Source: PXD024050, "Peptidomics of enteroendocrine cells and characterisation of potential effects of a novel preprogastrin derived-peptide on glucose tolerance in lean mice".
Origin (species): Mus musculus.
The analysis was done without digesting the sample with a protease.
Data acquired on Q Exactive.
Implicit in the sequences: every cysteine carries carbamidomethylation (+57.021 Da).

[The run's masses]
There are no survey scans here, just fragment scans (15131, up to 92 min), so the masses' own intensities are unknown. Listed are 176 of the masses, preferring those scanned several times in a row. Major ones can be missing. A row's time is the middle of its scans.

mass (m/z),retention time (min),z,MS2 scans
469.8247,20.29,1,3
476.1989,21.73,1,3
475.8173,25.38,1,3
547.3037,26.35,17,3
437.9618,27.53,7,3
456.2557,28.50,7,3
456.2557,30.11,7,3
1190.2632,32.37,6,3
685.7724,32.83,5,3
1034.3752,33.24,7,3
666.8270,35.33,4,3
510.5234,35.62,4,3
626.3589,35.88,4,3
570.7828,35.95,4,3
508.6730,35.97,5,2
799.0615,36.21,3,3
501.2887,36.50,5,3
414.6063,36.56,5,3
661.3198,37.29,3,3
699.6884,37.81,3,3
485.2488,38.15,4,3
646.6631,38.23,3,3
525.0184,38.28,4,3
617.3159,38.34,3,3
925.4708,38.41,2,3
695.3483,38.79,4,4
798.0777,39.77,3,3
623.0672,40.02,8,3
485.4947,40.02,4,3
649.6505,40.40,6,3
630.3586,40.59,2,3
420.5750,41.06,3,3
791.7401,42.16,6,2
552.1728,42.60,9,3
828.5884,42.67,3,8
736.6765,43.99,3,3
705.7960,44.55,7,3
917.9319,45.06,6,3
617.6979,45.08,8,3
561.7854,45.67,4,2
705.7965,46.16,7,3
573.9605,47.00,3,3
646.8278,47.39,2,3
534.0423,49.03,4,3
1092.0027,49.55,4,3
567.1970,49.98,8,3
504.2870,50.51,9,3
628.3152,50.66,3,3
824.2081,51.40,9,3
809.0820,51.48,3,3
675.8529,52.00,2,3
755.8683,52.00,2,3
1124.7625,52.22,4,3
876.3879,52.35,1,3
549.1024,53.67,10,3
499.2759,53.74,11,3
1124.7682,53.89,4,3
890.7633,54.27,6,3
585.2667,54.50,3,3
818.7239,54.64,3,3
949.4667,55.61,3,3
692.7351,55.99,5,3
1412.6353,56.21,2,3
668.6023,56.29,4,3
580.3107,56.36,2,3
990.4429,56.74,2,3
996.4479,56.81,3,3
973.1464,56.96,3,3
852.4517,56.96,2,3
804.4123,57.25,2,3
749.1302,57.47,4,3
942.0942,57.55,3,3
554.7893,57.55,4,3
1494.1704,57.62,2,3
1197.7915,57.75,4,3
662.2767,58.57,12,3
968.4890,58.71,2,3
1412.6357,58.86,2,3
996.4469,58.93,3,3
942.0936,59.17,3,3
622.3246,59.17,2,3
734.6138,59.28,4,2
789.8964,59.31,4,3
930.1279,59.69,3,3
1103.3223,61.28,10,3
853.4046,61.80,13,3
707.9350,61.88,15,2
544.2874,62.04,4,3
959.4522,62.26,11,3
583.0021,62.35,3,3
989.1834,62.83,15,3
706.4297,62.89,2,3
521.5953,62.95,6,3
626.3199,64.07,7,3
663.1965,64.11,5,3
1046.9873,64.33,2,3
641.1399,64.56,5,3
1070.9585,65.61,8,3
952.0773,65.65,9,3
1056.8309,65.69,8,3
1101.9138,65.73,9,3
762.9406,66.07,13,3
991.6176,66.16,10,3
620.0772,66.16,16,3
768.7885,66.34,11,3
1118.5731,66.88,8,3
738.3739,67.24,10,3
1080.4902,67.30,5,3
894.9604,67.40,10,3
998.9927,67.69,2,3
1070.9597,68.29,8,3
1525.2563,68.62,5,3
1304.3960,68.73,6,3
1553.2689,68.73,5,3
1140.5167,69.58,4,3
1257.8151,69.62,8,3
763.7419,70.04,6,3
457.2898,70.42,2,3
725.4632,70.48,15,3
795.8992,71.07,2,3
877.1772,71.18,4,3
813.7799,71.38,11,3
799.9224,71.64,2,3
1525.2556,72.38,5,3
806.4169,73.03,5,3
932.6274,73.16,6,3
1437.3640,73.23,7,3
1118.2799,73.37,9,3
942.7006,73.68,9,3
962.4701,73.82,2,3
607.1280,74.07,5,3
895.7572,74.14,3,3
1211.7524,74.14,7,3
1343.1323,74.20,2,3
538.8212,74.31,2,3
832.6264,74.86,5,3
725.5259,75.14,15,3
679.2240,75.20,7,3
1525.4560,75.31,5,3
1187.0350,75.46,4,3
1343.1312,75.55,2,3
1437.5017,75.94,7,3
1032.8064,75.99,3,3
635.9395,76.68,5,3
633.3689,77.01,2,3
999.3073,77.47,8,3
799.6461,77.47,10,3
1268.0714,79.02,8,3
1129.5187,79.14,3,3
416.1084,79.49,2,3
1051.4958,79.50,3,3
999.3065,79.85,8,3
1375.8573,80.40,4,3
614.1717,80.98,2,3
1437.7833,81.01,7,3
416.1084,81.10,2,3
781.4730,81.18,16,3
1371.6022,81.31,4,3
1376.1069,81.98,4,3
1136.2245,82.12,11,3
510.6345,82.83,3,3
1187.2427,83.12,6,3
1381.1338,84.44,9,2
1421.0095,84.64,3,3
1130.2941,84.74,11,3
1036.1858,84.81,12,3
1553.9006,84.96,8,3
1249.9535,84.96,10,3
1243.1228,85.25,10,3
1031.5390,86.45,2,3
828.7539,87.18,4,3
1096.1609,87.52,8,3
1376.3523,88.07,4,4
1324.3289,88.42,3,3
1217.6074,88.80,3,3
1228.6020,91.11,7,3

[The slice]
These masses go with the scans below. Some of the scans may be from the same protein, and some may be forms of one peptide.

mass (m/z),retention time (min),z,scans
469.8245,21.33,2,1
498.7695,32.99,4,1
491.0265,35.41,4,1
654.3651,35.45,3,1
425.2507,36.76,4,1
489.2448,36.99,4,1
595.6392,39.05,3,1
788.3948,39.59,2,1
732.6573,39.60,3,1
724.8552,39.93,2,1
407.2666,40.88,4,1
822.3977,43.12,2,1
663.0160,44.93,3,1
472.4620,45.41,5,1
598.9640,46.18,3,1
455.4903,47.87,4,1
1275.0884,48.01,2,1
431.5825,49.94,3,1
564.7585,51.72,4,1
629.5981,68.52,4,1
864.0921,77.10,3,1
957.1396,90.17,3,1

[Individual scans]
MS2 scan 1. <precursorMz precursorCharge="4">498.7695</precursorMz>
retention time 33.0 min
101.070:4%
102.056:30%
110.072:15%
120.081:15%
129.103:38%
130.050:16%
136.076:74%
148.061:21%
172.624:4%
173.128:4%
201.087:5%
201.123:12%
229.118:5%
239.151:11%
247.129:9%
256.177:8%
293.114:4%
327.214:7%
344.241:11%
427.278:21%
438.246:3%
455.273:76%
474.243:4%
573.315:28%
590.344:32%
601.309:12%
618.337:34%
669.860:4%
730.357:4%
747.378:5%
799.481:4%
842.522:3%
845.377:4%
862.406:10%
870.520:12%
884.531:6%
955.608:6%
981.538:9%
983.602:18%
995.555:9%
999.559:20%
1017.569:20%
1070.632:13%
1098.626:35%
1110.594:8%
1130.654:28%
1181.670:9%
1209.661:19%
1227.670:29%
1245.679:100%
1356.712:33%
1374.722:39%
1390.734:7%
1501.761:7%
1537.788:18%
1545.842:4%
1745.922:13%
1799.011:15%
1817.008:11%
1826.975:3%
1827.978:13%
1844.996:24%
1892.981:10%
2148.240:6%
Peak labels:
| m/z | ion |
|---|---|
| 148.061 | y1 +E |
| 247.129 | y2 +V |
| 1017.569 | y9 |
| 1130.654 | y10 +I |
| 1245.679 | y11 +D |
| 1374.722 | y12 +E |
| 1537.788 | y13 +Y |
| 1892.981 | y16 +RAQ |
| 256.177 | b2 +VR |
| 327.214 | b3 +A |
| 455.273 | b4 +Q |
| 618.337 | b5 +Y |
| 747.378 | b6 +E |
| 862.406 | b7 +D |
| 1545.842 | b13 |
| 1745.922 | b15 +AE |
| 1844.996 | b16 +V |
| 130.050 | y1-H2O |
| 229.118 | y2-H2O |
| 999.559 | y9-H2O |
| 1227.670 | y11-H2O |
| 1356.712 | y12-H2O |
| 239.151 | b2-NH3 |
| 438.246 | b4-NH3 |
| 601.309 | b5-NH3 |
| 730.357 | b6-NH3 |
| 845.377 | b7-NH3 |
| 1826.975 | b16-H2O |
| 1827.978 | b16-NH3 |
| 427.278 | a4 |
| 590.344 | a5 |
| 1817.008 | a16 |
| 201.087 | AE internal |
| 293.114 | YE internal |
| 101.070 | imm(Q) |
| 102.056 | imm(E) |
| 136.076 | imm(Y) |
Suggested sequence: VRAQYEDIARKSKAEVE 99%
Protein: Keratin, type II cytoskeletal 4 (Krt4, P07744) (or a close relative)

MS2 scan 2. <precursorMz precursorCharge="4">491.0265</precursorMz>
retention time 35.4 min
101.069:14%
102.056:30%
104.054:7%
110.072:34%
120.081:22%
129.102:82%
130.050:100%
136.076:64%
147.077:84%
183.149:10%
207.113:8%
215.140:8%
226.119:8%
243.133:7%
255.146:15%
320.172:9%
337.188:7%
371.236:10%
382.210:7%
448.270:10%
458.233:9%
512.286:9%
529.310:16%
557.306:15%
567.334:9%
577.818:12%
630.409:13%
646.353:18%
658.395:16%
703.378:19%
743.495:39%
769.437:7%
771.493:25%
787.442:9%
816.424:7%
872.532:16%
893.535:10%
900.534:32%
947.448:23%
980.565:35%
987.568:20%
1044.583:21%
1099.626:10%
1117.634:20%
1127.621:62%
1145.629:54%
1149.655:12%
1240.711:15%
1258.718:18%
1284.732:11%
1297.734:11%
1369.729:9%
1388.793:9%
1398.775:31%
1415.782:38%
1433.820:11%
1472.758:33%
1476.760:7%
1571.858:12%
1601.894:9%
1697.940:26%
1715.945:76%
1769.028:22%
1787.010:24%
Peak labels:
| m/z | ion |
|---|---|
| 147.077 | y1 +Q |
| 646.353 | y6 |
| 703.378 | y7 +G |
| 320.172 | b2 +YR |
| 448.270 | b3 +K |
| 658.395 | b5 +PL |
| 771.493 | b6 +L |
| 900.534 | b7 +E |
| 987.568 | b8 +S |
| 1044.583 | b9 +G |
| 1145.629 | b10 +T |
| 1258.718 | b11 +L |
| 1601.894 | b15 |
| 1715.945 | b16 +N |
| 130.050 | y1-NH3 |
| 1127.621 | b10-H2O |
| 1240.711 | b11-H2O |
| 1297.734 | b12-H2O |
| 1398.775 | b13-H2O |
| 1697.940 | b16-H2O |
| 630.409 | a5 |
| 743.495 | a6 |
| 872.532 | a7 |
| 1117.634 | a10 |
| 215.140 | TL internal |
| 243.133 | LE internal |
| 102.056 | imm(E) |
| 136.076 | imm(Y) |
Suggested sequence: YRKPLLESGTLGTKGNVQ 99%
Protein: Ubiquitin-like modifier-activating enzyme 1 Y (Uba1y, P31254) (or a close relative)

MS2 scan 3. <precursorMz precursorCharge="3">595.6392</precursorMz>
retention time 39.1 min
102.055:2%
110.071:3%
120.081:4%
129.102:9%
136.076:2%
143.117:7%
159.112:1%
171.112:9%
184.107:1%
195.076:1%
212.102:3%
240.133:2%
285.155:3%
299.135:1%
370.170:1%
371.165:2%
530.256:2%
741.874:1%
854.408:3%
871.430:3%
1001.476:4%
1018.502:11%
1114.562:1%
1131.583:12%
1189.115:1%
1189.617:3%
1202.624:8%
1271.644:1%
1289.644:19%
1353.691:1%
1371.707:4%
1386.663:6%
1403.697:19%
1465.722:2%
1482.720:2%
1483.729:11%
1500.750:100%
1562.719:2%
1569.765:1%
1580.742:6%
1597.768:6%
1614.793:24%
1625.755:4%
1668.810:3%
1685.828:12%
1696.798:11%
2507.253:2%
Peak labels:
| m/z | ion |
|---|---|
| 530.256 | y4 |
| 871.430 | y8 |
| 1018.502 | y9 +F |
| 1131.583 | y10 +I |
| 1202.624 | y11 +A |
| 1289.644 | y12 +S |
| 1403.697 | y13 +N |
| 1500.750 | y14 +P |
| 1614.793 | y15 +N |
| 1685.828 | y16 +A |
| 171.112 | b2 +VA |
| 285.155 | b3 +N |
| 854.408 | y8-NH3 |
| 1001.476 | y9-NH3 |
| 1114.562 | y10-NH3 |
| 1271.644 | y12-H2O |
| 1386.663 | y13-NH3 |
| 1483.729 | y14-NH3 |
| 741.874 | y14-H2O(2+) |
| 1597.768 | y15-NH3 |
| 1668.810 | y16-NH3 |
| 143.117 | a2 |
| 184.107 | NP-CO internal |
| 212.102 | NP internal |
| 299.135 | PNS internal |
| 370.170 | PNSA internal |
| 102.055 | imm(E) |
| 120.081 | imm(F) |
Suggested sequence: VANPNSAIFGGARPREE 99%
Protein: Eukaryotic translation initiation factor 4H (Eif4h, Q9WUK2)

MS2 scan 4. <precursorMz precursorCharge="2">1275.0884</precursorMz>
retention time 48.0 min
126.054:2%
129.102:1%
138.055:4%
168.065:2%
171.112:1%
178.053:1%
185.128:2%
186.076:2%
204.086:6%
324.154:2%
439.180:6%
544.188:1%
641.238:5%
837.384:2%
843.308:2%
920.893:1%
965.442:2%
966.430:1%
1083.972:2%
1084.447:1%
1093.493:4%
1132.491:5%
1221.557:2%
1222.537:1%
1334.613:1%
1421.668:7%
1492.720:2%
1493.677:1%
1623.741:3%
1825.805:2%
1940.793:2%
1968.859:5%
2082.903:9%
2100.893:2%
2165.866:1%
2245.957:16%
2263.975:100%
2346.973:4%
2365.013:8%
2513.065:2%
Peak labels:
| m/z | ion |
|---|---|
| 837.384 | y6 |
| 965.442 | y7 +Q |
| 1093.493 | y8 +Q |
| 1221.557 | y9 +Q |
| 1421.668 | y11 +SL |
| 1492.720 | y12 +A |
| 1623.741 | y13 +M |
| 1825.805 | y15 +SD |
| 1083.972 | y18(2+) +PED |
| 2263.975 | y19 +P |
| 1132.491 | y19(2+) |
| 2365.013 | y20 +T |
| 185.128 | b2 +IA |
| 2245.957 | y19-H2O |
| 324.154 | PPE internal |
| 439.180 | PPED internal |
| 544.188 | PEDSD internal |
| 641.238 | PPEDSD internal |
Suggested sequence: IATPPEDSDMASLQQQRQEQNY 99%
Protein: Perilipin-3 (Plin3, Q9DBG5)

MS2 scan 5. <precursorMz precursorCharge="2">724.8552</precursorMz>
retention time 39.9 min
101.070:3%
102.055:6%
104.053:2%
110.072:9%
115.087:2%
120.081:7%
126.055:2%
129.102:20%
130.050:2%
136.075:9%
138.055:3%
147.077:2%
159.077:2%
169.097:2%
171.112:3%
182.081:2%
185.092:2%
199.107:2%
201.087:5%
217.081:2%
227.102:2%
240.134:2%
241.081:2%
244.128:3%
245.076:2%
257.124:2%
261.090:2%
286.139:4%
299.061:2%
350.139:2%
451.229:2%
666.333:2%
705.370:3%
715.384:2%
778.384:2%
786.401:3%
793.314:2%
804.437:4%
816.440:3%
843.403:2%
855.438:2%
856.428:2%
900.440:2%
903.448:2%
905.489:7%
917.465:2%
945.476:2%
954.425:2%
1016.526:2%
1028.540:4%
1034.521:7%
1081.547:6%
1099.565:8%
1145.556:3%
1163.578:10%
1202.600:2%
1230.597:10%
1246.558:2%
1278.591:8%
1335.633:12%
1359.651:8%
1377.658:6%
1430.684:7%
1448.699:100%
Peak labels:
| m/z | ion |
|---|---|
| 350.139 | y3 +MEA |
| 705.370 | y6 +RKA |
| 804.437 | y7 +V |
| 905.489 | y8 +T |
| 1034.521 | y9 +E |
| 1163.578 | y10 +E |
| 1278.591 | y11 +D |
| 1335.633 | y12 +G |
| 171.112 | b2 +LG |
| 286.139 | b3 +D |
| 900.440 | b8 |
| 1028.540 | b9 +K |
| 1099.565 | b10 +A |
| 1230.597 | b11 +M |
| 1359.651 | b12 +E |
| 201.087 | y2-H2O |
| 1016.526 | y9-H2O |
| 1145.556 | y10-H2O |
| 1081.547 | b10-H2O |
| 1448.699 | p |
| 102.055 | imm(E) |
| 104.053 | imm(M) |
Suggested sequence: LGDEETVRKAMEA 99%
Protein: Phosphoglycerate mutase 1 (Pgam1, Q9DBJ1) (or a close relative)

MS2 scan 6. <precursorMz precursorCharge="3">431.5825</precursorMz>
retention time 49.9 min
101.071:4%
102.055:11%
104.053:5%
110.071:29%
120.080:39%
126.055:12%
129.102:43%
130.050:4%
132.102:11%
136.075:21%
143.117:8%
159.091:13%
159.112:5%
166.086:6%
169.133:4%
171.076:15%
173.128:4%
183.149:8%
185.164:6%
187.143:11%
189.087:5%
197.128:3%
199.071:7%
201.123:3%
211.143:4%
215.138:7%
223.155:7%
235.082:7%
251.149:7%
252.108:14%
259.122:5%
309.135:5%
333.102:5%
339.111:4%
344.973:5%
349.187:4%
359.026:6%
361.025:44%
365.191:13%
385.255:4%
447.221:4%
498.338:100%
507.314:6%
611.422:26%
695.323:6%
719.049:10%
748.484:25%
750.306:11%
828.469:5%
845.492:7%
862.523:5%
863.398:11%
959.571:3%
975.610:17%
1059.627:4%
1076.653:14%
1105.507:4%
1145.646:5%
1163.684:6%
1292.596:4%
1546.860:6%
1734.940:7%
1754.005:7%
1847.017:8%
Peak labels:
| m/z | ion |
|---|---|
| 132.102 | y1 +L |
| 498.338 | y4 +PRL |
| 611.422 | y5 +I |
| 748.484 | y6 +H |
| 862.523 | y7 +N |
| 975.610 | y8 +L |
| 1076.653 | y9 +T |
| 1163.684 | y10 +S |
| 845.492 | y7-NH3 |
| 1059.627 | y9-NH3 |
| 199.071 | b2-H2O |
| 102.055 | a1 |
| 189.087 | a2 |
| 365.191 | LNH internal |
| 110.071 | imm(H) |
Suggested sequence: ESTLNHIPRLL 99%
Protein: Chitinase-like protein 4 (Chil4, Q91Z98)

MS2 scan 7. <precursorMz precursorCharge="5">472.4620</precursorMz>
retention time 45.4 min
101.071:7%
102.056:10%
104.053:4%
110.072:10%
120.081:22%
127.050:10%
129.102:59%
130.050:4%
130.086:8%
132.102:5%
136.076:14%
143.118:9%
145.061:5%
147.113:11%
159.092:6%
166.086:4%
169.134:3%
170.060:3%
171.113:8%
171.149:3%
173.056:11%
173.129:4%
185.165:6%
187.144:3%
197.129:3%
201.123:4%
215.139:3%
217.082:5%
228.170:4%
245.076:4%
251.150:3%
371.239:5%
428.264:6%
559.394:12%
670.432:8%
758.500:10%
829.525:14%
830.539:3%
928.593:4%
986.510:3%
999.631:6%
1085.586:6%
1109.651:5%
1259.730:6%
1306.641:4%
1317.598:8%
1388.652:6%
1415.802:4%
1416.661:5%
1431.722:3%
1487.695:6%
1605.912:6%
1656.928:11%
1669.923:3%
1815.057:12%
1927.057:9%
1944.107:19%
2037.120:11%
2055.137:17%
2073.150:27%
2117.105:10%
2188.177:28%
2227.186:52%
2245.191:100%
Relative to scan 5, this peptide measures about 909.58 Da heavier. Recurring here: that scan's b2. Moved by the same mass: that scan's y8 to 1815.057 (y17 here), y9 to 1944.107 (y18 here), y10 to 2073.150 (y19 here), y11 to 2188.177 (y20 here), y12 to 2245.191 (y21 here).
Peak labels:
| m/z | ion |
|---|---|
| 147.113 | y1 +K |
| 559.394 | y5 |
| 829.525 | y8 +AAQ |
| 928.593 | y9 +V |
| 999.631 | y10 +A |
| 1815.057 | y17 |
| 1944.107 | y18 +E |
| 2073.150 | y19 +E |
| 2188.177 | y20 +D |
| 2245.191 | y21 +G |
| 171.113 | b2 +LG |
| 129.102 | y1-H2O |
| 130.086 | y1-NH3 |
| 2055.137 | y19-H2O |
| 1085.586 | y20-H2O(2+) |
| 2227.186 | y21-H2O |
| 143.118 | a2 |
| 145.061 | GD-CO internal |
| 173.056 | GD internal |
| 173.129 | TV-CO internal |
| 201.123 | TV internal |
| 217.082 | DE-CO internal |
| 228.170 | KV internal |
| 245.076 | DE internal |
| 101.071 | imm(Q) |
| 102.056 | imm(E) |
| 104.053 | imm(M) |
Suggested sequence: LGDEETVRKAMEAVAAQGKVKK 99%
Protein: Phosphoglycerate mutase 1 (Pgam1, Q9DBJ1)

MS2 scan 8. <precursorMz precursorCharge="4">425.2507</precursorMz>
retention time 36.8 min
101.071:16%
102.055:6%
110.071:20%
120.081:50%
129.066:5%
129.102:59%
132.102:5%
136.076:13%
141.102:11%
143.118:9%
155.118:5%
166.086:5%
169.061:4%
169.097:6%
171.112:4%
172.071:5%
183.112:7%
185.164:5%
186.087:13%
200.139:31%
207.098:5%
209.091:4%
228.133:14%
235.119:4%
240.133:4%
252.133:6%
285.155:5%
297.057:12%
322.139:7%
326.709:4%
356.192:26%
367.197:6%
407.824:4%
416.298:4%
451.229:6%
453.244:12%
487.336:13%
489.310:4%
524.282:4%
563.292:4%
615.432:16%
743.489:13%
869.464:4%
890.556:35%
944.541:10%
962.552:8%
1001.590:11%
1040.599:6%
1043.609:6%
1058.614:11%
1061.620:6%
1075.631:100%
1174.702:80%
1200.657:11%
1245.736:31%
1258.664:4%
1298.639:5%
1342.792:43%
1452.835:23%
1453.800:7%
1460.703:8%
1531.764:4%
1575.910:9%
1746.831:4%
Peak labels:
| m/z | ion |
|---|---|
| 132.102 | y1 +L |
| 416.298 | y3 +RK |
| 487.336 | y4 +A |
| 615.432 | y5 +K |
| 743.489 | y6 +Q |
| 890.556 | y7 +F |
| 1075.631 | y9 +GQ |
| 1174.702 | y10 +V |
| 1245.736 | y11 +A |
| 1342.792 | y12 +P |
| 228.133 | b2 +NI |
| 356.192 | b3 +Q |
| 453.244 | b4 +P |
| 524.282 | b5 +A |
| 1001.590 | y8-NH3 |
| 1058.614 | y9-NH3 |
| 200.139 | a2 |
| 141.102 | PA-CO internal |
| 143.118 | AV-CO internal |
| 169.097 | PA internal |
| 171.112 | AV internal |
| 186.087 | GQ internal |
| 285.155 | VGQ internal |
| 101.071 | imm(Q) |
| 120.081 | imm(F) |
Suggested sequence: NIQPAVGQFQKARKL 99%
Protein: Carboxylic ester hydrolase (Ces2g, E9PV38)

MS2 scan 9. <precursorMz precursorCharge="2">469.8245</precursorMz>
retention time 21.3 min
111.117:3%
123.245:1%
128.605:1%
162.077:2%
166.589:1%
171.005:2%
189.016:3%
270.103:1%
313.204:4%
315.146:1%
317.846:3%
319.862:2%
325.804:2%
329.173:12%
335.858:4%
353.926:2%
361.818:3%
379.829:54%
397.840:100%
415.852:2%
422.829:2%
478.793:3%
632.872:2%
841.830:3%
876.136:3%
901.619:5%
Peak labels: no ion series assigned
Suggested sequence: unknown

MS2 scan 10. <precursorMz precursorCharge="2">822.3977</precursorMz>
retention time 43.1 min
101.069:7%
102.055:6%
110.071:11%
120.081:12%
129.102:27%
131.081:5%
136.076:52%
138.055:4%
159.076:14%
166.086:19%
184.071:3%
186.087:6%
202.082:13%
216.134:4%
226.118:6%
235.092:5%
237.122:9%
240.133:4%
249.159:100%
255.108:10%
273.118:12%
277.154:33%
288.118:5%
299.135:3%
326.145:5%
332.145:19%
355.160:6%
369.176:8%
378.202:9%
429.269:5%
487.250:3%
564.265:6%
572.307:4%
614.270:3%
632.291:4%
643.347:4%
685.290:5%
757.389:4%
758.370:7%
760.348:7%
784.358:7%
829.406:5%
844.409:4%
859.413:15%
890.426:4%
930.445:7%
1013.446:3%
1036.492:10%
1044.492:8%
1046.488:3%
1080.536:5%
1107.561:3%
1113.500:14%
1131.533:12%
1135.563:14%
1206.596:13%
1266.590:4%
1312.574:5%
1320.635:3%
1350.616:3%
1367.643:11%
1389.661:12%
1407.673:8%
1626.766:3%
Peak labels:
| m/z | ion |
|---|---|
| 166.086 | y1 +F |
| 237.122 | y2 +A |
| 1080.536 | y10 |
| 1266.590 | y12 +GE |
| 1367.643 | y13 +T |
| 277.154 | b2 +YI |
| 378.202 | b3 +T |
| 564.265 | b5 +GE |
| 1036.492 | b9 |
| 1135.563 | b10 +V |
| 1206.596 | b11 +A |
| 1320.635 | b12 +N |
| 1407.673 | b13 +S |
| 1350.616 | y13-NH3 |
| 890.426 | b8-H2O |
| 1389.661 | b13-H2O |
| 249.159 | a2 |
| 1107.561 | a10 |
| 131.081 | TG-CO internal |
| 159.076 | TG internal |
| 184.071 | NS-H2O internal |
| 186.087 | AN internal |
| 202.082 | NS internal |
| 216.134 | SK internal |
| 255.108 | ANS-H2O internal |
| 273.118 | ANS internal |
| 288.118 | TGE internal |
| 102.055 | imm(E) |
| 120.081 | imm(F) |
| 136.076 | imm(Y) |
Suggested sequence: YITGESKEQVANSAF 99%
Protein: Heat shock protein HSP 90-beta (Hsp90ab1, P11499)

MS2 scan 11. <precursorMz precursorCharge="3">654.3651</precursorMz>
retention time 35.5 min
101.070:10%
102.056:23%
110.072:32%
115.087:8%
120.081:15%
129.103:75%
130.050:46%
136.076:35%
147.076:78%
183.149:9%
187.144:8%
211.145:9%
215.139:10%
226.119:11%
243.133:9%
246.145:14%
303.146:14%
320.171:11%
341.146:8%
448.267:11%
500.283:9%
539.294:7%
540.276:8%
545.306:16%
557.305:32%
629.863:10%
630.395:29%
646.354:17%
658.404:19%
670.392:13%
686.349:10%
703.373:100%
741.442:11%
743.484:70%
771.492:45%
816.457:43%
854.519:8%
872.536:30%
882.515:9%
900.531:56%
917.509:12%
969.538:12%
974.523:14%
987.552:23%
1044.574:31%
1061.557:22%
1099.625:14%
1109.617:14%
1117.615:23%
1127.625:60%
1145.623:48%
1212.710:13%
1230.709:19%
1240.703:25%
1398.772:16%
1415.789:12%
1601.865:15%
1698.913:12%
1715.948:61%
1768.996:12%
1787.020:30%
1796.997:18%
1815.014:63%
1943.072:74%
Same neutral mass as scan 2, in a different charge state and at about the same time. Recurring here: that scan's b7, b8, b9, b10, b16, y1, y6 and y7.
Peak labels:
| m/z | ion |
|---|---|
| 147.076 | y1 +Q |
| 246.145 | y2 +V |
| 545.306 | y5 +KGN |
| 646.354 | y6 +T |
| 703.373 | y7 +G |
| 816.457 | y8 +L |
| 917.509 | y9 +T |
| 974.523 | y10 +G |
| 1061.557 | y11 +S |
| 320.171 | b2 +YR |
| 448.267 | b3 +K |
| 658.404 | b5 +PL |
| 771.492 | b6 +L |
| 900.531 | b7 +E |
| 987.552 | b8 +S |
| 1044.574 | b9 +G |
| 1145.623 | b10 +T |
| 629.863 | b11(2+) +L |
| 1715.948 | b16 |
| 1815.014 | b17 +V |
| 130.050 | y1-NH3 |
| 686.349 | y7-NH3 |
| 303.146 | b2-NH3 |
| 882.515 | b7-H2O |
| 1127.625 | b10-H2O |
| 1240.703 | b11-H2O |
| 1398.772 | b13-H2O |
| 1698.913 | b16-NH3 |
| 1796.997 | b17-H2O |
| 872.536 | a7 |
| 1787.020 | a17 |
| 183.149 | PL-CO internal |
| 187.144 | TL-CO internal |
| 211.145 | PL internal |
| 215.139 | TL internal |
| 243.133 | LE internal |
| 101.070 | imm(Q) |
| 102.056 | imm(E) |
| 136.076 | imm(Y) |
Suggested sequence: YRKPLLESGTLGTKGNVQ 99%
Protein: Ubiquitin-like modifier-activating enzyme 1 Y (Uba1y, P31254) (or a close relative)

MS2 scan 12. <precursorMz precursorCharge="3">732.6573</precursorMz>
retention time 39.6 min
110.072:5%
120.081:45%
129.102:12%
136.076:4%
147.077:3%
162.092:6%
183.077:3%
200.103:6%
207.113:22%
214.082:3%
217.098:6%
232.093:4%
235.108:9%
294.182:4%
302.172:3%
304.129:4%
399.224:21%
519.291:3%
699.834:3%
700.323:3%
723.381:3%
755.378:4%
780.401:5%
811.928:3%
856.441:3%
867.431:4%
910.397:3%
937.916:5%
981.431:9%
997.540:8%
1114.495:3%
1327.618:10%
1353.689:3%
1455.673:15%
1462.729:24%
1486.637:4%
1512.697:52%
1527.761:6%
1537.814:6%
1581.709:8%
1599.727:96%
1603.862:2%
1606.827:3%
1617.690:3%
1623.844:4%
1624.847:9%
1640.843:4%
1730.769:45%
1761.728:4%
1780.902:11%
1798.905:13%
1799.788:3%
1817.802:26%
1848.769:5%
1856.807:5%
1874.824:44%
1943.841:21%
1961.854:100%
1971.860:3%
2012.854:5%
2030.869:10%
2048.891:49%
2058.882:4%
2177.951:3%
Peak labels:
| m/z | ion |
|---|---|
| 519.291 | y5 |
| 723.381 | y7 +GF |
| 780.401 | y8 +G |
| 867.431 | y9 +S |
| 1114.495 | y11 +CS |
| 1327.618 | y13 +GR |
| 699.834 | y14(2+) +A |
| 1455.673 | y15 +G |
| 1512.697 | y16 +G |
| 1599.727 | y17 +S |
| 1730.769 | y18 +M |
| 1817.802 | y19 +S |
| 1874.824 | y20 +G |
| 937.916 | y20(2+) |
| 1961.854 | y21 +S |
| 981.431 | y21(2+) |
| 2048.891 | y22 +S |
| 235.108 | b2 +FS |
| 1581.709 | y17-H2O |
| 1799.788 | y19-H2O |
| 1856.807 | y20-H2O |
| 1943.841 | y21-H2O |
| 2030.869 | y22-H2O |
| 217.098 | b2-H2O |
| 304.129 | b3-H2O |
| 207.113 | a2 |
| 214.082 | SSG-H2O internal |
| 232.093 | SSG internal |
| 120.081 | imm(F) |
Suggested sequence: FSSGSMSGGAGRCSSGGFGSRSL 99%
Protein: Keratin, type II cytoskeletal 4 (Krt4, P07744) (or a close relative)

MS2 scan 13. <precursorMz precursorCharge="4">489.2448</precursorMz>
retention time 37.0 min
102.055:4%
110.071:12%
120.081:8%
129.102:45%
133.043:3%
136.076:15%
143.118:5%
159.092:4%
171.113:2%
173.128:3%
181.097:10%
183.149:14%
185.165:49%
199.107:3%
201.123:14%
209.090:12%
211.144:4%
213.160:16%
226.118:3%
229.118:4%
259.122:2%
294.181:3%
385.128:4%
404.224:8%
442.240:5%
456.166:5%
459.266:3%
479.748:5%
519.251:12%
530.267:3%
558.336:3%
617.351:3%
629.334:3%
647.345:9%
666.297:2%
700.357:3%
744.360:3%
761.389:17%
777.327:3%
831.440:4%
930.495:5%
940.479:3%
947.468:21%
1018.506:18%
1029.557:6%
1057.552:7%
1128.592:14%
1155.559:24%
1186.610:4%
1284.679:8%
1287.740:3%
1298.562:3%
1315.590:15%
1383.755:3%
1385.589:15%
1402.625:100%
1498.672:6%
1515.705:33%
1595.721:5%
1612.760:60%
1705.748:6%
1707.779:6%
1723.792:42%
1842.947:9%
Peak labels:
| m/z | ion |
|---|---|
| 404.224 | y3 +RTQ |
| 519.251 | y4 +D |
| 647.345 | y5 +K |
| 761.389 | y6 +N |
| 947.468 | y7 +W |
| 1018.506 | y8 +A |
| 1155.559 | y9 +H |
| 1315.590 | y10 +C |
| 1402.625 | y11 +S |
| 1515.705 | y12 +I |
| 1612.760 | y13 +P |
| 213.160 | b2 +LV |
| 629.334 | y5-H2O |
| 744.360 | y6-NH3 |
| 1298.562 | y10-NH3 |
| 1385.589 | y11-NH3 |
| 1498.672 | y12-NH3 |
| 1595.721 | y13-NH3 |
| 1723.792 | y14-H2O |
| 185.165 | a2 |
| 173.128 | IS-CO internal |
| 183.149 | PI-CO internal |
| 201.123 | IS internal |
| 211.144 | PI internal |
| 229.118 | VE internal |
| 385.128 | SCH internal |
| 456.166 | SCHA internal |
| 666.297 | PISCHA internal |
| 102.055 | imm(E) |
| 110.071 | imm(H) |
| 133.043 | imm(C(cam)) |
| 159.092 | imm(W) |
Suggested sequence: LVEPISCHAWNKDRTQ 99%
Protein: Actin-related protein 2/3 complex subunit 1B (Arpc1b, Q9WV32)

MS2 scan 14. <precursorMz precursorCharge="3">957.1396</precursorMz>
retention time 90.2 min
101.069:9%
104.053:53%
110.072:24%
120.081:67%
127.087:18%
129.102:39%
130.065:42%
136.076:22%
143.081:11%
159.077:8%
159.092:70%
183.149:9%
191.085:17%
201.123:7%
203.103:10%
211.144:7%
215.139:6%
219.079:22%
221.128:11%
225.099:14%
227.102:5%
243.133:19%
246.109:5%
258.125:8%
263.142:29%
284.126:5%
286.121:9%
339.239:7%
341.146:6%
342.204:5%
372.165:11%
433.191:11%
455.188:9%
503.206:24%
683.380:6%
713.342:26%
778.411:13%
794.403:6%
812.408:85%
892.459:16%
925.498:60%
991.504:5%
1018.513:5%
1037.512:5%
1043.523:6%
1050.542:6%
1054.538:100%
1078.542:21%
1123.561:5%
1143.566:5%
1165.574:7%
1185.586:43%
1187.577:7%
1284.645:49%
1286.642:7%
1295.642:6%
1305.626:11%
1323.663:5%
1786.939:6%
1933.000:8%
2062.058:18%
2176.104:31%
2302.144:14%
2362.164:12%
Peak labels:
| m/z | ion |
|---|---|
| 263.142 | y2 +MI |
| 225.099 | b2 +HS |
| 372.165 | b3 +F |
| 503.206 | b4 +M |
| 713.342 | b6 +PI |
| 812.408 | b7 +V |
| 925.498 | b8 +L |
| 1054.538 | b9 +E |
| 1185.586 | b10 +M |
| 1284.645 | b11 +V |
| 1933.000 | b16 |
| 2062.058 | b17 +E |
| 2176.104 | b18 +N |
| 2362.164 | b19 +W |
| 794.403 | b7-H2O |
| 1295.642 | b22-NH3(2+) |
| 159.077 | SA internal |
| 183.149 | PI-CO internal |
| 191.085 | SM-CO internal |
| 211.144 | PI internal |
| 215.139 | LE-CO internal |
| 219.079 | SM internal |
| 243.133 | LE internal |
| 246.109 | SAS internal |
| 339.239 | PLK internal |
| 342.204 | VLE internal |
| 683.380 | PIVLEM internal |
| 778.411 | PLKYFE internal |
| 104.053 | imm(M) |
| 110.072 | imm(H) |
| 120.081 | imm(F) |
| 136.076 | imm(Y) |
| 159.092 | imm(W) |
Suggested sequence: HSFMPIVLEMVPLKYFENWSASMI 99%
Protein: Cytochrome c oxidase subunit 2 (Mtco2, P00405)

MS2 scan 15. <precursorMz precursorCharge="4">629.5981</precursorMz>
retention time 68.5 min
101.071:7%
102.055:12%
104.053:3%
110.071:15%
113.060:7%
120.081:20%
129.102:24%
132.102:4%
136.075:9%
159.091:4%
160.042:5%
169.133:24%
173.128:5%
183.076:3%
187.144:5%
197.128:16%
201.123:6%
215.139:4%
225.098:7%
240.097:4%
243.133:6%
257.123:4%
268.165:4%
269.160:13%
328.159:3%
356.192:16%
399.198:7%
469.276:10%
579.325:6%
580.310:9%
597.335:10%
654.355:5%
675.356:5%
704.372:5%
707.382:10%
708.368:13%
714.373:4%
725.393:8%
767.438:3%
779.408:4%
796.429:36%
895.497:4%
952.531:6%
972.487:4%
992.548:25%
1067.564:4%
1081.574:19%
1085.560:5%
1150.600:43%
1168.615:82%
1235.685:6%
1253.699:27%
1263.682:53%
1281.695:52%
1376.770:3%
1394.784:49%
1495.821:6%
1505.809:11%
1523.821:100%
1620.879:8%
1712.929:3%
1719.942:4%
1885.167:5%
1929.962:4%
Peak labels:
| m/z | ion |
|---|---|
| 132.102 | y1 +L |
| 269.160 | y2 +H |
| 356.192 | y3 +S |
| 469.276 | y4 +I |
| 597.335 | y5 +Q |
| 725.393 | y6 +Q |
| 796.429 | y7 +A |
| 895.497 | y8 +V |
| 992.548 | y9 +P |
| 197.128 | b2 +PV |
| 952.531 | b8 |
| 1081.574 | b9 +E |
| 1168.615 | b10 +S |
| 1281.695 | b11 +I |
| 1394.784 | b12 +L |
| 1523.821 | b13 +E |
| 1620.879 | b14 +P |
| 1719.942 | b15 +V |
| 579.325 | y5-H2O |
| 580.310 | y5-NH3 |
| 707.382 | y6-H2O |
| 708.368 | y6-NH3 |
| 779.408 | y7-NH3 |
| 1150.600 | b10-H2O |
| 1263.682 | b11-H2O |
| 1376.770 | b12-H2O |
| 1505.809 | b13-H2O |
| 169.133 | a2 |
| 1253.699 | a11 |
| 1495.821 | a13 |
| 173.128 | SI-CO internal |
| 187.144 | TI-CO internal |
| 201.123 | SI internal |
| 215.139 | TI internal |
| 225.098 | SH internal |
| 243.133 | IE internal |
| 257.123 | QQ internal |
| 268.165 | PVA internal |
| 328.159 | AQQ internal |
| 101.071 | imm(Q) |
| 102.055 | imm(E) |
| 110.071 | imm(H) |
| 120.081 | imm(F) |
Suggested sequence: PVFHTRTIESILEPVAQQISHL 95%
Protein: Vinculin (Vcl, Q64727)

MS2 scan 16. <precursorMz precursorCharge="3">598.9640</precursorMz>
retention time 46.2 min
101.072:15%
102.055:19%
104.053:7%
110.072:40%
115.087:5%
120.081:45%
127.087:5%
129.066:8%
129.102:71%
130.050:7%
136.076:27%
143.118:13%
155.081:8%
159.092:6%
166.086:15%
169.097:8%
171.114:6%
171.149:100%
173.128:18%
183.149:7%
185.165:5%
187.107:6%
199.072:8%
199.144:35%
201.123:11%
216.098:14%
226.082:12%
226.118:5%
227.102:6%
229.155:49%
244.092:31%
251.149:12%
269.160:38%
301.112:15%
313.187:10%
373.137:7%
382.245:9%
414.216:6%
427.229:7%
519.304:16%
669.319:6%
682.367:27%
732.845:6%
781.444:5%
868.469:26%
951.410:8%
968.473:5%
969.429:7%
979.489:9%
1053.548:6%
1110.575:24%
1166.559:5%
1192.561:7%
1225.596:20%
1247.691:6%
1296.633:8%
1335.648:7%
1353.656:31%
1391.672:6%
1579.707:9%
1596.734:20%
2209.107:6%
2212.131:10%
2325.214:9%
Peak labels:
| m/z | ion |
|---|---|
| 269.160 | y2 +HL |
| 382.245 | y3 +I |
| 519.304 | y4 +H |
| 682.367 | y5 +Y |
| 868.469 | y7 +SV |
| 1053.548 | y9 +GQ |
| 1110.575 | y10 +G |
| 1225.596 | y11 +D |
| 1296.633 | y12 +A |
| 1353.656 | y13 +G |
| 1596.734 | y15 +NE |
| 199.144 | b2 +VV |
| 313.187 | b3 +N |
| 251.149 | y2-H2O |
| 1335.648 | y13-H2O |
| 732.845 | y14-H2O(2+) |
| 1579.707 | y15-NH3 |
| 171.149 | a2 |
| 129.066 | GA internal |
| 169.097 | SV-H2O internal |
| 187.107 | SV internal |
| 216.098 | QS internal |
| 226.082 | NE-H2O internal |
| 244.092 | NE internal |
| 301.112 | NEG internal |
| 373.137 | EGAD internal |
| 414.216 | YHI internal |
| 101.072 | imm(Q) |
| 102.055 | imm(E) |
| 110.072 | imm(H) |
| 136.076 | imm(Y) |
Suggested sequence: VVNEGADGGQSVYHIHL 99%
Protein: Adenosine 5'-monophosphoramidase HINT1 (Hint1, P70349)

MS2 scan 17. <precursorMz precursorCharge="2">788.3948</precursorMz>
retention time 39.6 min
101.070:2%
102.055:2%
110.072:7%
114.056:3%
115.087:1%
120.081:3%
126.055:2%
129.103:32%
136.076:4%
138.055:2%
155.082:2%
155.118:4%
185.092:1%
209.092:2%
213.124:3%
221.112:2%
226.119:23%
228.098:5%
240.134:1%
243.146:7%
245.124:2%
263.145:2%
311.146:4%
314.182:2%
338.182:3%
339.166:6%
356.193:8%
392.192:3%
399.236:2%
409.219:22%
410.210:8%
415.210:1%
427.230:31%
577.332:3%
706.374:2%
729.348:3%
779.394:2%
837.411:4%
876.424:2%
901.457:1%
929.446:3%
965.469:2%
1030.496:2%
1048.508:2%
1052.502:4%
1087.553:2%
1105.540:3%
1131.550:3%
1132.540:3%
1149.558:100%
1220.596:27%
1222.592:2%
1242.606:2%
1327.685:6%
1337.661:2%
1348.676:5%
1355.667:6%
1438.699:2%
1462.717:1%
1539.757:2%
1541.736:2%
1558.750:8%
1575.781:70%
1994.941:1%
Peak labels:
| m/z | ion |
|---|---|
| 221.112 | y2 +TT |
| 577.332 | y5 +RSI |
| 706.374 | y6 +E |
| 837.411 | y7 +M |
| 965.469 | y8 +Q |
| 1052.502 | y9 +S |
| 1149.558 | y10 +P |
| 1220.596 | y11 +A |
| 1348.676 | y12 +K |
| 1462.717 | y13 +N |
| 114.056 | b1 +[+42.0106]-A |
| 228.098 | b2 +N |
| 356.193 | b3 +K |
| 427.230 | b4 +A |
| 1242.606 | b11 |
| 1355.667 | b12 +I |
| 102.055 | y1-H2O |
| 1131.550 | y10-H2O |
| 1132.540 | y10-NH3 |
| 338.182 | b3-H2O |
| 339.166 | b3-NH3 |
| 409.219 | b4-H2O |
| 410.210 | b4-NH3 |
| 1337.661 | b12-H2O |
| 1438.699 | b13-H2O |
| 399.236 | a4 |
| 1327.685 | a12 |
| 779.394 | p-H2O(2+) |
| 1575.781 | p |
| 185.092 | PS internal |
| 243.146 | NK internal |
| 314.182 | NKA internal |
| 101.070 | imm(Q) |
Suggested sequence: [+42.0106]-ANKAPSQMERSITT 99%
Protein: Protein S100-A9 (S100a9, P31725)

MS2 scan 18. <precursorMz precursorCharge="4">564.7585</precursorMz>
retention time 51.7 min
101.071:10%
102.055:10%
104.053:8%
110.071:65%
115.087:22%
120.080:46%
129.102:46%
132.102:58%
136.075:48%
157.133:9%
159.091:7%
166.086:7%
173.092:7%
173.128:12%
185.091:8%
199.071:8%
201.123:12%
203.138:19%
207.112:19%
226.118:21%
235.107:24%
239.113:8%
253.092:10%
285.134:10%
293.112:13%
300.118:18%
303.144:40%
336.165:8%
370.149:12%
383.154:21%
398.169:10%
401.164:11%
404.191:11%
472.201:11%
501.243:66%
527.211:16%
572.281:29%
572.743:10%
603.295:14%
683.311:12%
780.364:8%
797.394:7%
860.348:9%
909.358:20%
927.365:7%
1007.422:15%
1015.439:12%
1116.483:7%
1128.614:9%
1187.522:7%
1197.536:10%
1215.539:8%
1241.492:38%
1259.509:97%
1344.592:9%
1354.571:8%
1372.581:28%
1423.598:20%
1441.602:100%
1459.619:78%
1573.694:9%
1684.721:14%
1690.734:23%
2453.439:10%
Peak labels:
| m/z | ion |
|---|---|
| 166.086 | y1 +F |
| 303.144 | y2 +H |
| 404.191 | y3 +T |
| 501.243 | y4 +P |
| 572.281 | y5 +A |
| 797.394 | y7 +PQ |
| 860.348 | b7 |
| 1007.422 | b8 +F |
| 572.743 | b9(2+) +H |
| 1259.509 | b10 +D |
| 1372.581 | b11 +I |
| 1459.619 | b12 +S |
| 1684.721 | b14 +PQ |
| 285.134 | y2-H2O |
| 683.311 | y6-NH3 |
| 780.364 | y7-NH3 |
| 1241.492 | b10-H2O |
| 1354.571 | b11-H2O |
| 1441.602 | b12-H2O |
| 102.055 | a1 |
| 1344.592 | a11 |
| 173.128 | IS-CO internal |
| 185.091 | SP internal |
| 201.123 | IS internal |
| 226.118 | PQ internal |
| 239.113 | TH internal |
| 253.092 | HD internal |
| 336.165 | PTH internal |
| 101.071 | imm(Q) |
| 110.071 | imm(H) |
| 120.080 | imm(F) |
Suggested sequence: EDDRCLAFHDISPQAPTHF 99%
Protein: Adenosine 5'-monophosphoramidase HINT1 (Hint1, P70349)

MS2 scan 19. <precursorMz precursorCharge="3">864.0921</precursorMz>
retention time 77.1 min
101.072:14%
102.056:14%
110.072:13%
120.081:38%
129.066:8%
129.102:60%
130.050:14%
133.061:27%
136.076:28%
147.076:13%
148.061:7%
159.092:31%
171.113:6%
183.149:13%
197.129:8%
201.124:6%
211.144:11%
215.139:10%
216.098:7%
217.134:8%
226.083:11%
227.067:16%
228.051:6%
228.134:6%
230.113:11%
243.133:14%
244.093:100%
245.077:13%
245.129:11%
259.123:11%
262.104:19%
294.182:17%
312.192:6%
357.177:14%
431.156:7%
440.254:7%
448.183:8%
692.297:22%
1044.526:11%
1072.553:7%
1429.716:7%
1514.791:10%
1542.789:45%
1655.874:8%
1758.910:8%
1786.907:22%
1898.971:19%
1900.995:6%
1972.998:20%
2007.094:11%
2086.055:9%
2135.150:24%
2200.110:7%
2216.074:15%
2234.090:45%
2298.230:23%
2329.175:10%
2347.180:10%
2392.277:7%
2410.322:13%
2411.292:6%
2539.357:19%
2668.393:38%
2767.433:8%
Peak labels:
| m/z | ion |
|---|---|
| 148.061 | y1 +E |
| 262.104 | y2 +N |
| 448.183 | y3 +W |
| 2234.090 | y19 |
| 2347.180 | y20 +L |
| 244.093 | b2 +DQ |
| 357.177 | b3 +L |
| 1898.971 | b17 |
| 2329.175 | b20 +PFW |
| 130.050 | y1-H2O |
| 245.077 | y2-NH3 |
| 431.156 | y3-NH3 |
| 2216.074 | y19-H2O |
| 226.083 | b2-H2O |
| 227.067 | b2-NH3 |
| 216.098 | a2 |
| 183.149 | LP-CO internal |
| 197.129 | TI-H2O internal |
| 201.124 | SL internal |
| 211.144 | LP internal |
| 215.139 | TI internal |
| 217.134 | PF-CO internal |
| 245.129 | PF internal |
| 101.072 | imm(Q) |
| 102.056 | imm(E) |
| 120.081 | imm(F) |
| 159.092 | imm(W) |
Suggested sequence: DQLPSCESLKDTIARALPFWNE 90%
Protein: Phosphoglycerate mutase 1 (Pgam1, Q9DBJ1)

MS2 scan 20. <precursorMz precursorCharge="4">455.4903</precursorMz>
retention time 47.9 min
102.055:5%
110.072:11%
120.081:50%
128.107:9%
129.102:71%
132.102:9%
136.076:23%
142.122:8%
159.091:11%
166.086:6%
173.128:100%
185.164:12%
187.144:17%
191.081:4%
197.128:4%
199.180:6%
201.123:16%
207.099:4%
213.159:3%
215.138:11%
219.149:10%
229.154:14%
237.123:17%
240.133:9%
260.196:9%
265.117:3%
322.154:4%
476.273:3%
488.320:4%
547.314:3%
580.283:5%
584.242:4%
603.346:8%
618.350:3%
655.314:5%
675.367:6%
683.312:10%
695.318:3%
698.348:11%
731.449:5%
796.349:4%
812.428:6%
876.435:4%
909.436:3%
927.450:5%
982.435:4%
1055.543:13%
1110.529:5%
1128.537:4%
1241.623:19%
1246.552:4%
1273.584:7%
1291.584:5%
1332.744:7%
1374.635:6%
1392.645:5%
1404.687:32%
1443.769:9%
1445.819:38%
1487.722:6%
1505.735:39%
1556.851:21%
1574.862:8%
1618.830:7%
Peak labels:
| m/z | ion |
|---|---|
| 132.102 | y1 +L |
| 260.196 | y2 +K |
| 476.273 | y4 +SE |
| 547.314 | y5 +A |
| 618.350 | y6 +A |
| 675.367 | y7 +G |
| 812.428 | y8 +H |
| 927.450 | y9 +D |
| 1055.543 | y10 +K |
| 1241.623 | y11 +W |
| 1404.687 | y12 +Y |
| 1505.735 | y13 +T |
| 1618.830 | y14 +I |
| 201.123 | b2 +SI |
| 909.436 | y9-H2O |
| 1487.722 | y13-H2O |
| 173.128 | a2 |
| 187.144 | IT-CO internal |
| 197.128 | IT-H2O internal |
| 215.138 | IT internal |
| 237.123 | TY-CO internal |
| 265.117 | TY internal |
| 102.055 | imm(E) |
| 110.072 | imm(H) |
| 136.076 | imm(Y) |
| 159.091 | imm(W) |
Suggested sequence: SIITYWKDHGAASEKL 99%
Protein: Chitinase-like protein 4 (Chil4, Q91Z98)

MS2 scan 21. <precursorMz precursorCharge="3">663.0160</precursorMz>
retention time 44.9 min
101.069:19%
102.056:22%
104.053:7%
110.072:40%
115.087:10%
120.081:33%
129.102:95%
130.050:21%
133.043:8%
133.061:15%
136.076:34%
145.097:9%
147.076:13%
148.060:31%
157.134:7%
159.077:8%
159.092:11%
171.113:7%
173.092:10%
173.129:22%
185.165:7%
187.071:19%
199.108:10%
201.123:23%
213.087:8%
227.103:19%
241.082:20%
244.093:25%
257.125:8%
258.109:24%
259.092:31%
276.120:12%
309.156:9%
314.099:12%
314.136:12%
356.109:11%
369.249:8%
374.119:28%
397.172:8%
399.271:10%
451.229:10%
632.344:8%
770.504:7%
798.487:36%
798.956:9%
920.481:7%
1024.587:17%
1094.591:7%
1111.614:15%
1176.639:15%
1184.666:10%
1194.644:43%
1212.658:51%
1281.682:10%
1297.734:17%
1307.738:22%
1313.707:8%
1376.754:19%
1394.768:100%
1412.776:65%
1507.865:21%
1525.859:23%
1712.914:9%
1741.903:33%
Peak labels:
| m/z | ion |
|---|---|
| 148.060 | y1 +E |
| 276.120 | y2 +Q |
| 173.092 | b2 +TA |
| 798.487 | b7 |
| 1024.587 | b9 +PE |
| 1111.614 | b10 +S |
| 1212.658 | b11 +T |
| 1412.776 | b13 +IS |
| 1525.859 | b14 +L |
| 798.956 | b15(2+) +A |
| 130.050 | y1-H2O |
| 258.109 | y2-H2O |
| 259.092 | y2-NH3 |
| 374.119 | y3-NH3 |
| 1094.591 | b10-NH3 |
| 1194.644 | b11-H2O |
| 1307.738 | b12-H2O |
| 1394.768 | b13-H2O |
| 1507.865 | b14-H2O |
| 145.097 | a2 |
| 1184.666 | a11 |
| 159.077 | AD-CO internal |
| 173.129 | IS-CO internal |
| 187.071 | AD internal |
| 199.108 | PE-CO internal |
| 201.123 | IS internal |
| 227.103 | PE internal |
| 244.093 | DQ internal |
| 314.136 | PES internal |
| 102.056 | imm(E) |
Suggested sequence: TAKLREVPESTISLADQE 99%
Protein: Collagen alpha-5(VI) chain (Col6a5, A6H584)

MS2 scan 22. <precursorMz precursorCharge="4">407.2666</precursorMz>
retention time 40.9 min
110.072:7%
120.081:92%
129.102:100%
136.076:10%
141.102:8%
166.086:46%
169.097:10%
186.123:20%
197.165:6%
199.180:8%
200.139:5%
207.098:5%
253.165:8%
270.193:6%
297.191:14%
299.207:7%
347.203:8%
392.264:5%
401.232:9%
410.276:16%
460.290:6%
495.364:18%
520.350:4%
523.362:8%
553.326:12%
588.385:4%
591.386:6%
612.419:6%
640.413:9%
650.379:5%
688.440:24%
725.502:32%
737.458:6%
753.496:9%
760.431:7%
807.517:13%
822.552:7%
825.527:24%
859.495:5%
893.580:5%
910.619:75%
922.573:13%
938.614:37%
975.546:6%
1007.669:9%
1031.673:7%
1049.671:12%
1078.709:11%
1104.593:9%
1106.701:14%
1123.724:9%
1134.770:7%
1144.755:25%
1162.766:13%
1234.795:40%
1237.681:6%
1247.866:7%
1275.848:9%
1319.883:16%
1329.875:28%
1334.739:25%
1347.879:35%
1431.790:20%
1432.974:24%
Peak labels:
| m/z | ion |
|---|---|
| 166.086 | y1 +F |
| 520.350 | y4 +KII |
| 591.386 | y5 +A |
| 688.440 | y6 +P |
| 186.123 | b2 +GK |
| 299.207 | b3 +I |
| 825.527 | b7 |
| 938.614 | b8 +I |
| 1106.701 | b10 +PA |
| 1234.795 | b11 +K |
| 1347.879 | b12 +I |
| 169.097 | b2-NH3 |
| 141.102 | b3-H2O(2+) |
| 807.517 | b7-H2O |
| 1329.875 | b12-H2O |
| 910.619 | a8 |
| 1078.709 | a10 |
| 1319.883 | a12 |
| 297.191 | PAK internal |
| 410.276 | IPAK internal |
| 523.362 | PAKII internal |
| 120.081 | imm(F) |
Suggested sequence: GKIIRKEIPAKIIF 99%
Protein: Adenosine 5'-monophosphoramidase HINT1 (Hint1, P70349)

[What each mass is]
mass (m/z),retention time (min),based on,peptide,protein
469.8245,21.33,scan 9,unknown,-
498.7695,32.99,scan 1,VRAQYEDIARKSKAEVE,Krt4 (or a close relative)
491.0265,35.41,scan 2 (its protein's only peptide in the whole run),YRKPLLESGTLGTKGNVQ,Uba1y (or a close relative) (rests on one peptide)
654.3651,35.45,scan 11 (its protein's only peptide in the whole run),YRKPLLESGTLGTKGNVQ,Uba1y (or a close relative) (rests on one peptide)
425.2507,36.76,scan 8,NIQPAVGQFQKARKL,Ces2g
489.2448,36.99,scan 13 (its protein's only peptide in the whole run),LVEPISCHAWNKDRTQ,Arpc1b (rests on one peptide)
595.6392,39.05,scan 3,VANPNSAIFGGARPREE,Eif4h
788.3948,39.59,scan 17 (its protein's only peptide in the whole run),[+42.0106]-ANKAPSQMERSITT,S100a9 (rests on one peptide)
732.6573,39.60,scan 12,FSSGSMSGGAGRCSSGGFGSRSL,Krt4 (or a close relative)
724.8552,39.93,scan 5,LGDEETVRKAMEA,Pgam1 (or a close relative)
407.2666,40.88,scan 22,GKIIRKEIPAKIIF,Hint1
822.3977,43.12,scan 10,YITGESKEQVANSAF,Hsp90ab1
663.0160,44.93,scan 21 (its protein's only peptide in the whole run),TAKLREVPESTISLADQE,Col6a5 (rests on one peptide)
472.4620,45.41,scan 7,LGDEETVRKAMEAVAAQGKVKK,Pgam1
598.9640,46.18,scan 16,VVNEGADGGQSVYHIHL,Hint1
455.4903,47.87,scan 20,SIITYWKDHGAASEKL,Chil4
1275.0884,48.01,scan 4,IATPPEDSDMASLQQQRQEQNY,Plin3
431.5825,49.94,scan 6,ESTLNHIPRLL,Chil4
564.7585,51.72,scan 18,EDDRCLAFHDISPQAPTHF,Hint1
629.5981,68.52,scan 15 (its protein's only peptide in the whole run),PVFHTRTIESILEPVAQQISHL,Vcl (rests on one peptide)
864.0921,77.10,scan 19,DQLPSCESLKDTIARALPFWNE,Pgam1
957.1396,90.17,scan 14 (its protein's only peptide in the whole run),HSFMPIVLEMVPLKYFENWSASMI,Mtco2 (rests on one peptide)

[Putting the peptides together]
- Scans 1 and 12: 2 peptides of Keratin, type II cytoskeletal 4 (Krt4, P07744). These scans cover residues 30-52 and 320-336 of its 525 residues.
- Scans 5, 7 and 19: 3 peptides of Phosphoglycerate mutase 1 (Pgam1, Q9DBJ1). These scans cover residues 148-169 and 233-254 of its 254 residues. 1 of the peptides could also come from a close relative.
- Scans 6 and 20: 2 peptides of Chitinase-like protein 4 (Chil4, Q91Z98). These scans cover residues 169-179 and 245-260 of its 402 residues.
- Scans 16, 18 and 22: 3 peptides of Adenosine 5'-monophosphoramidase HINT1 (Hint1, P70349). These scans cover residues 20-52 and 97-113 of its 126 residues.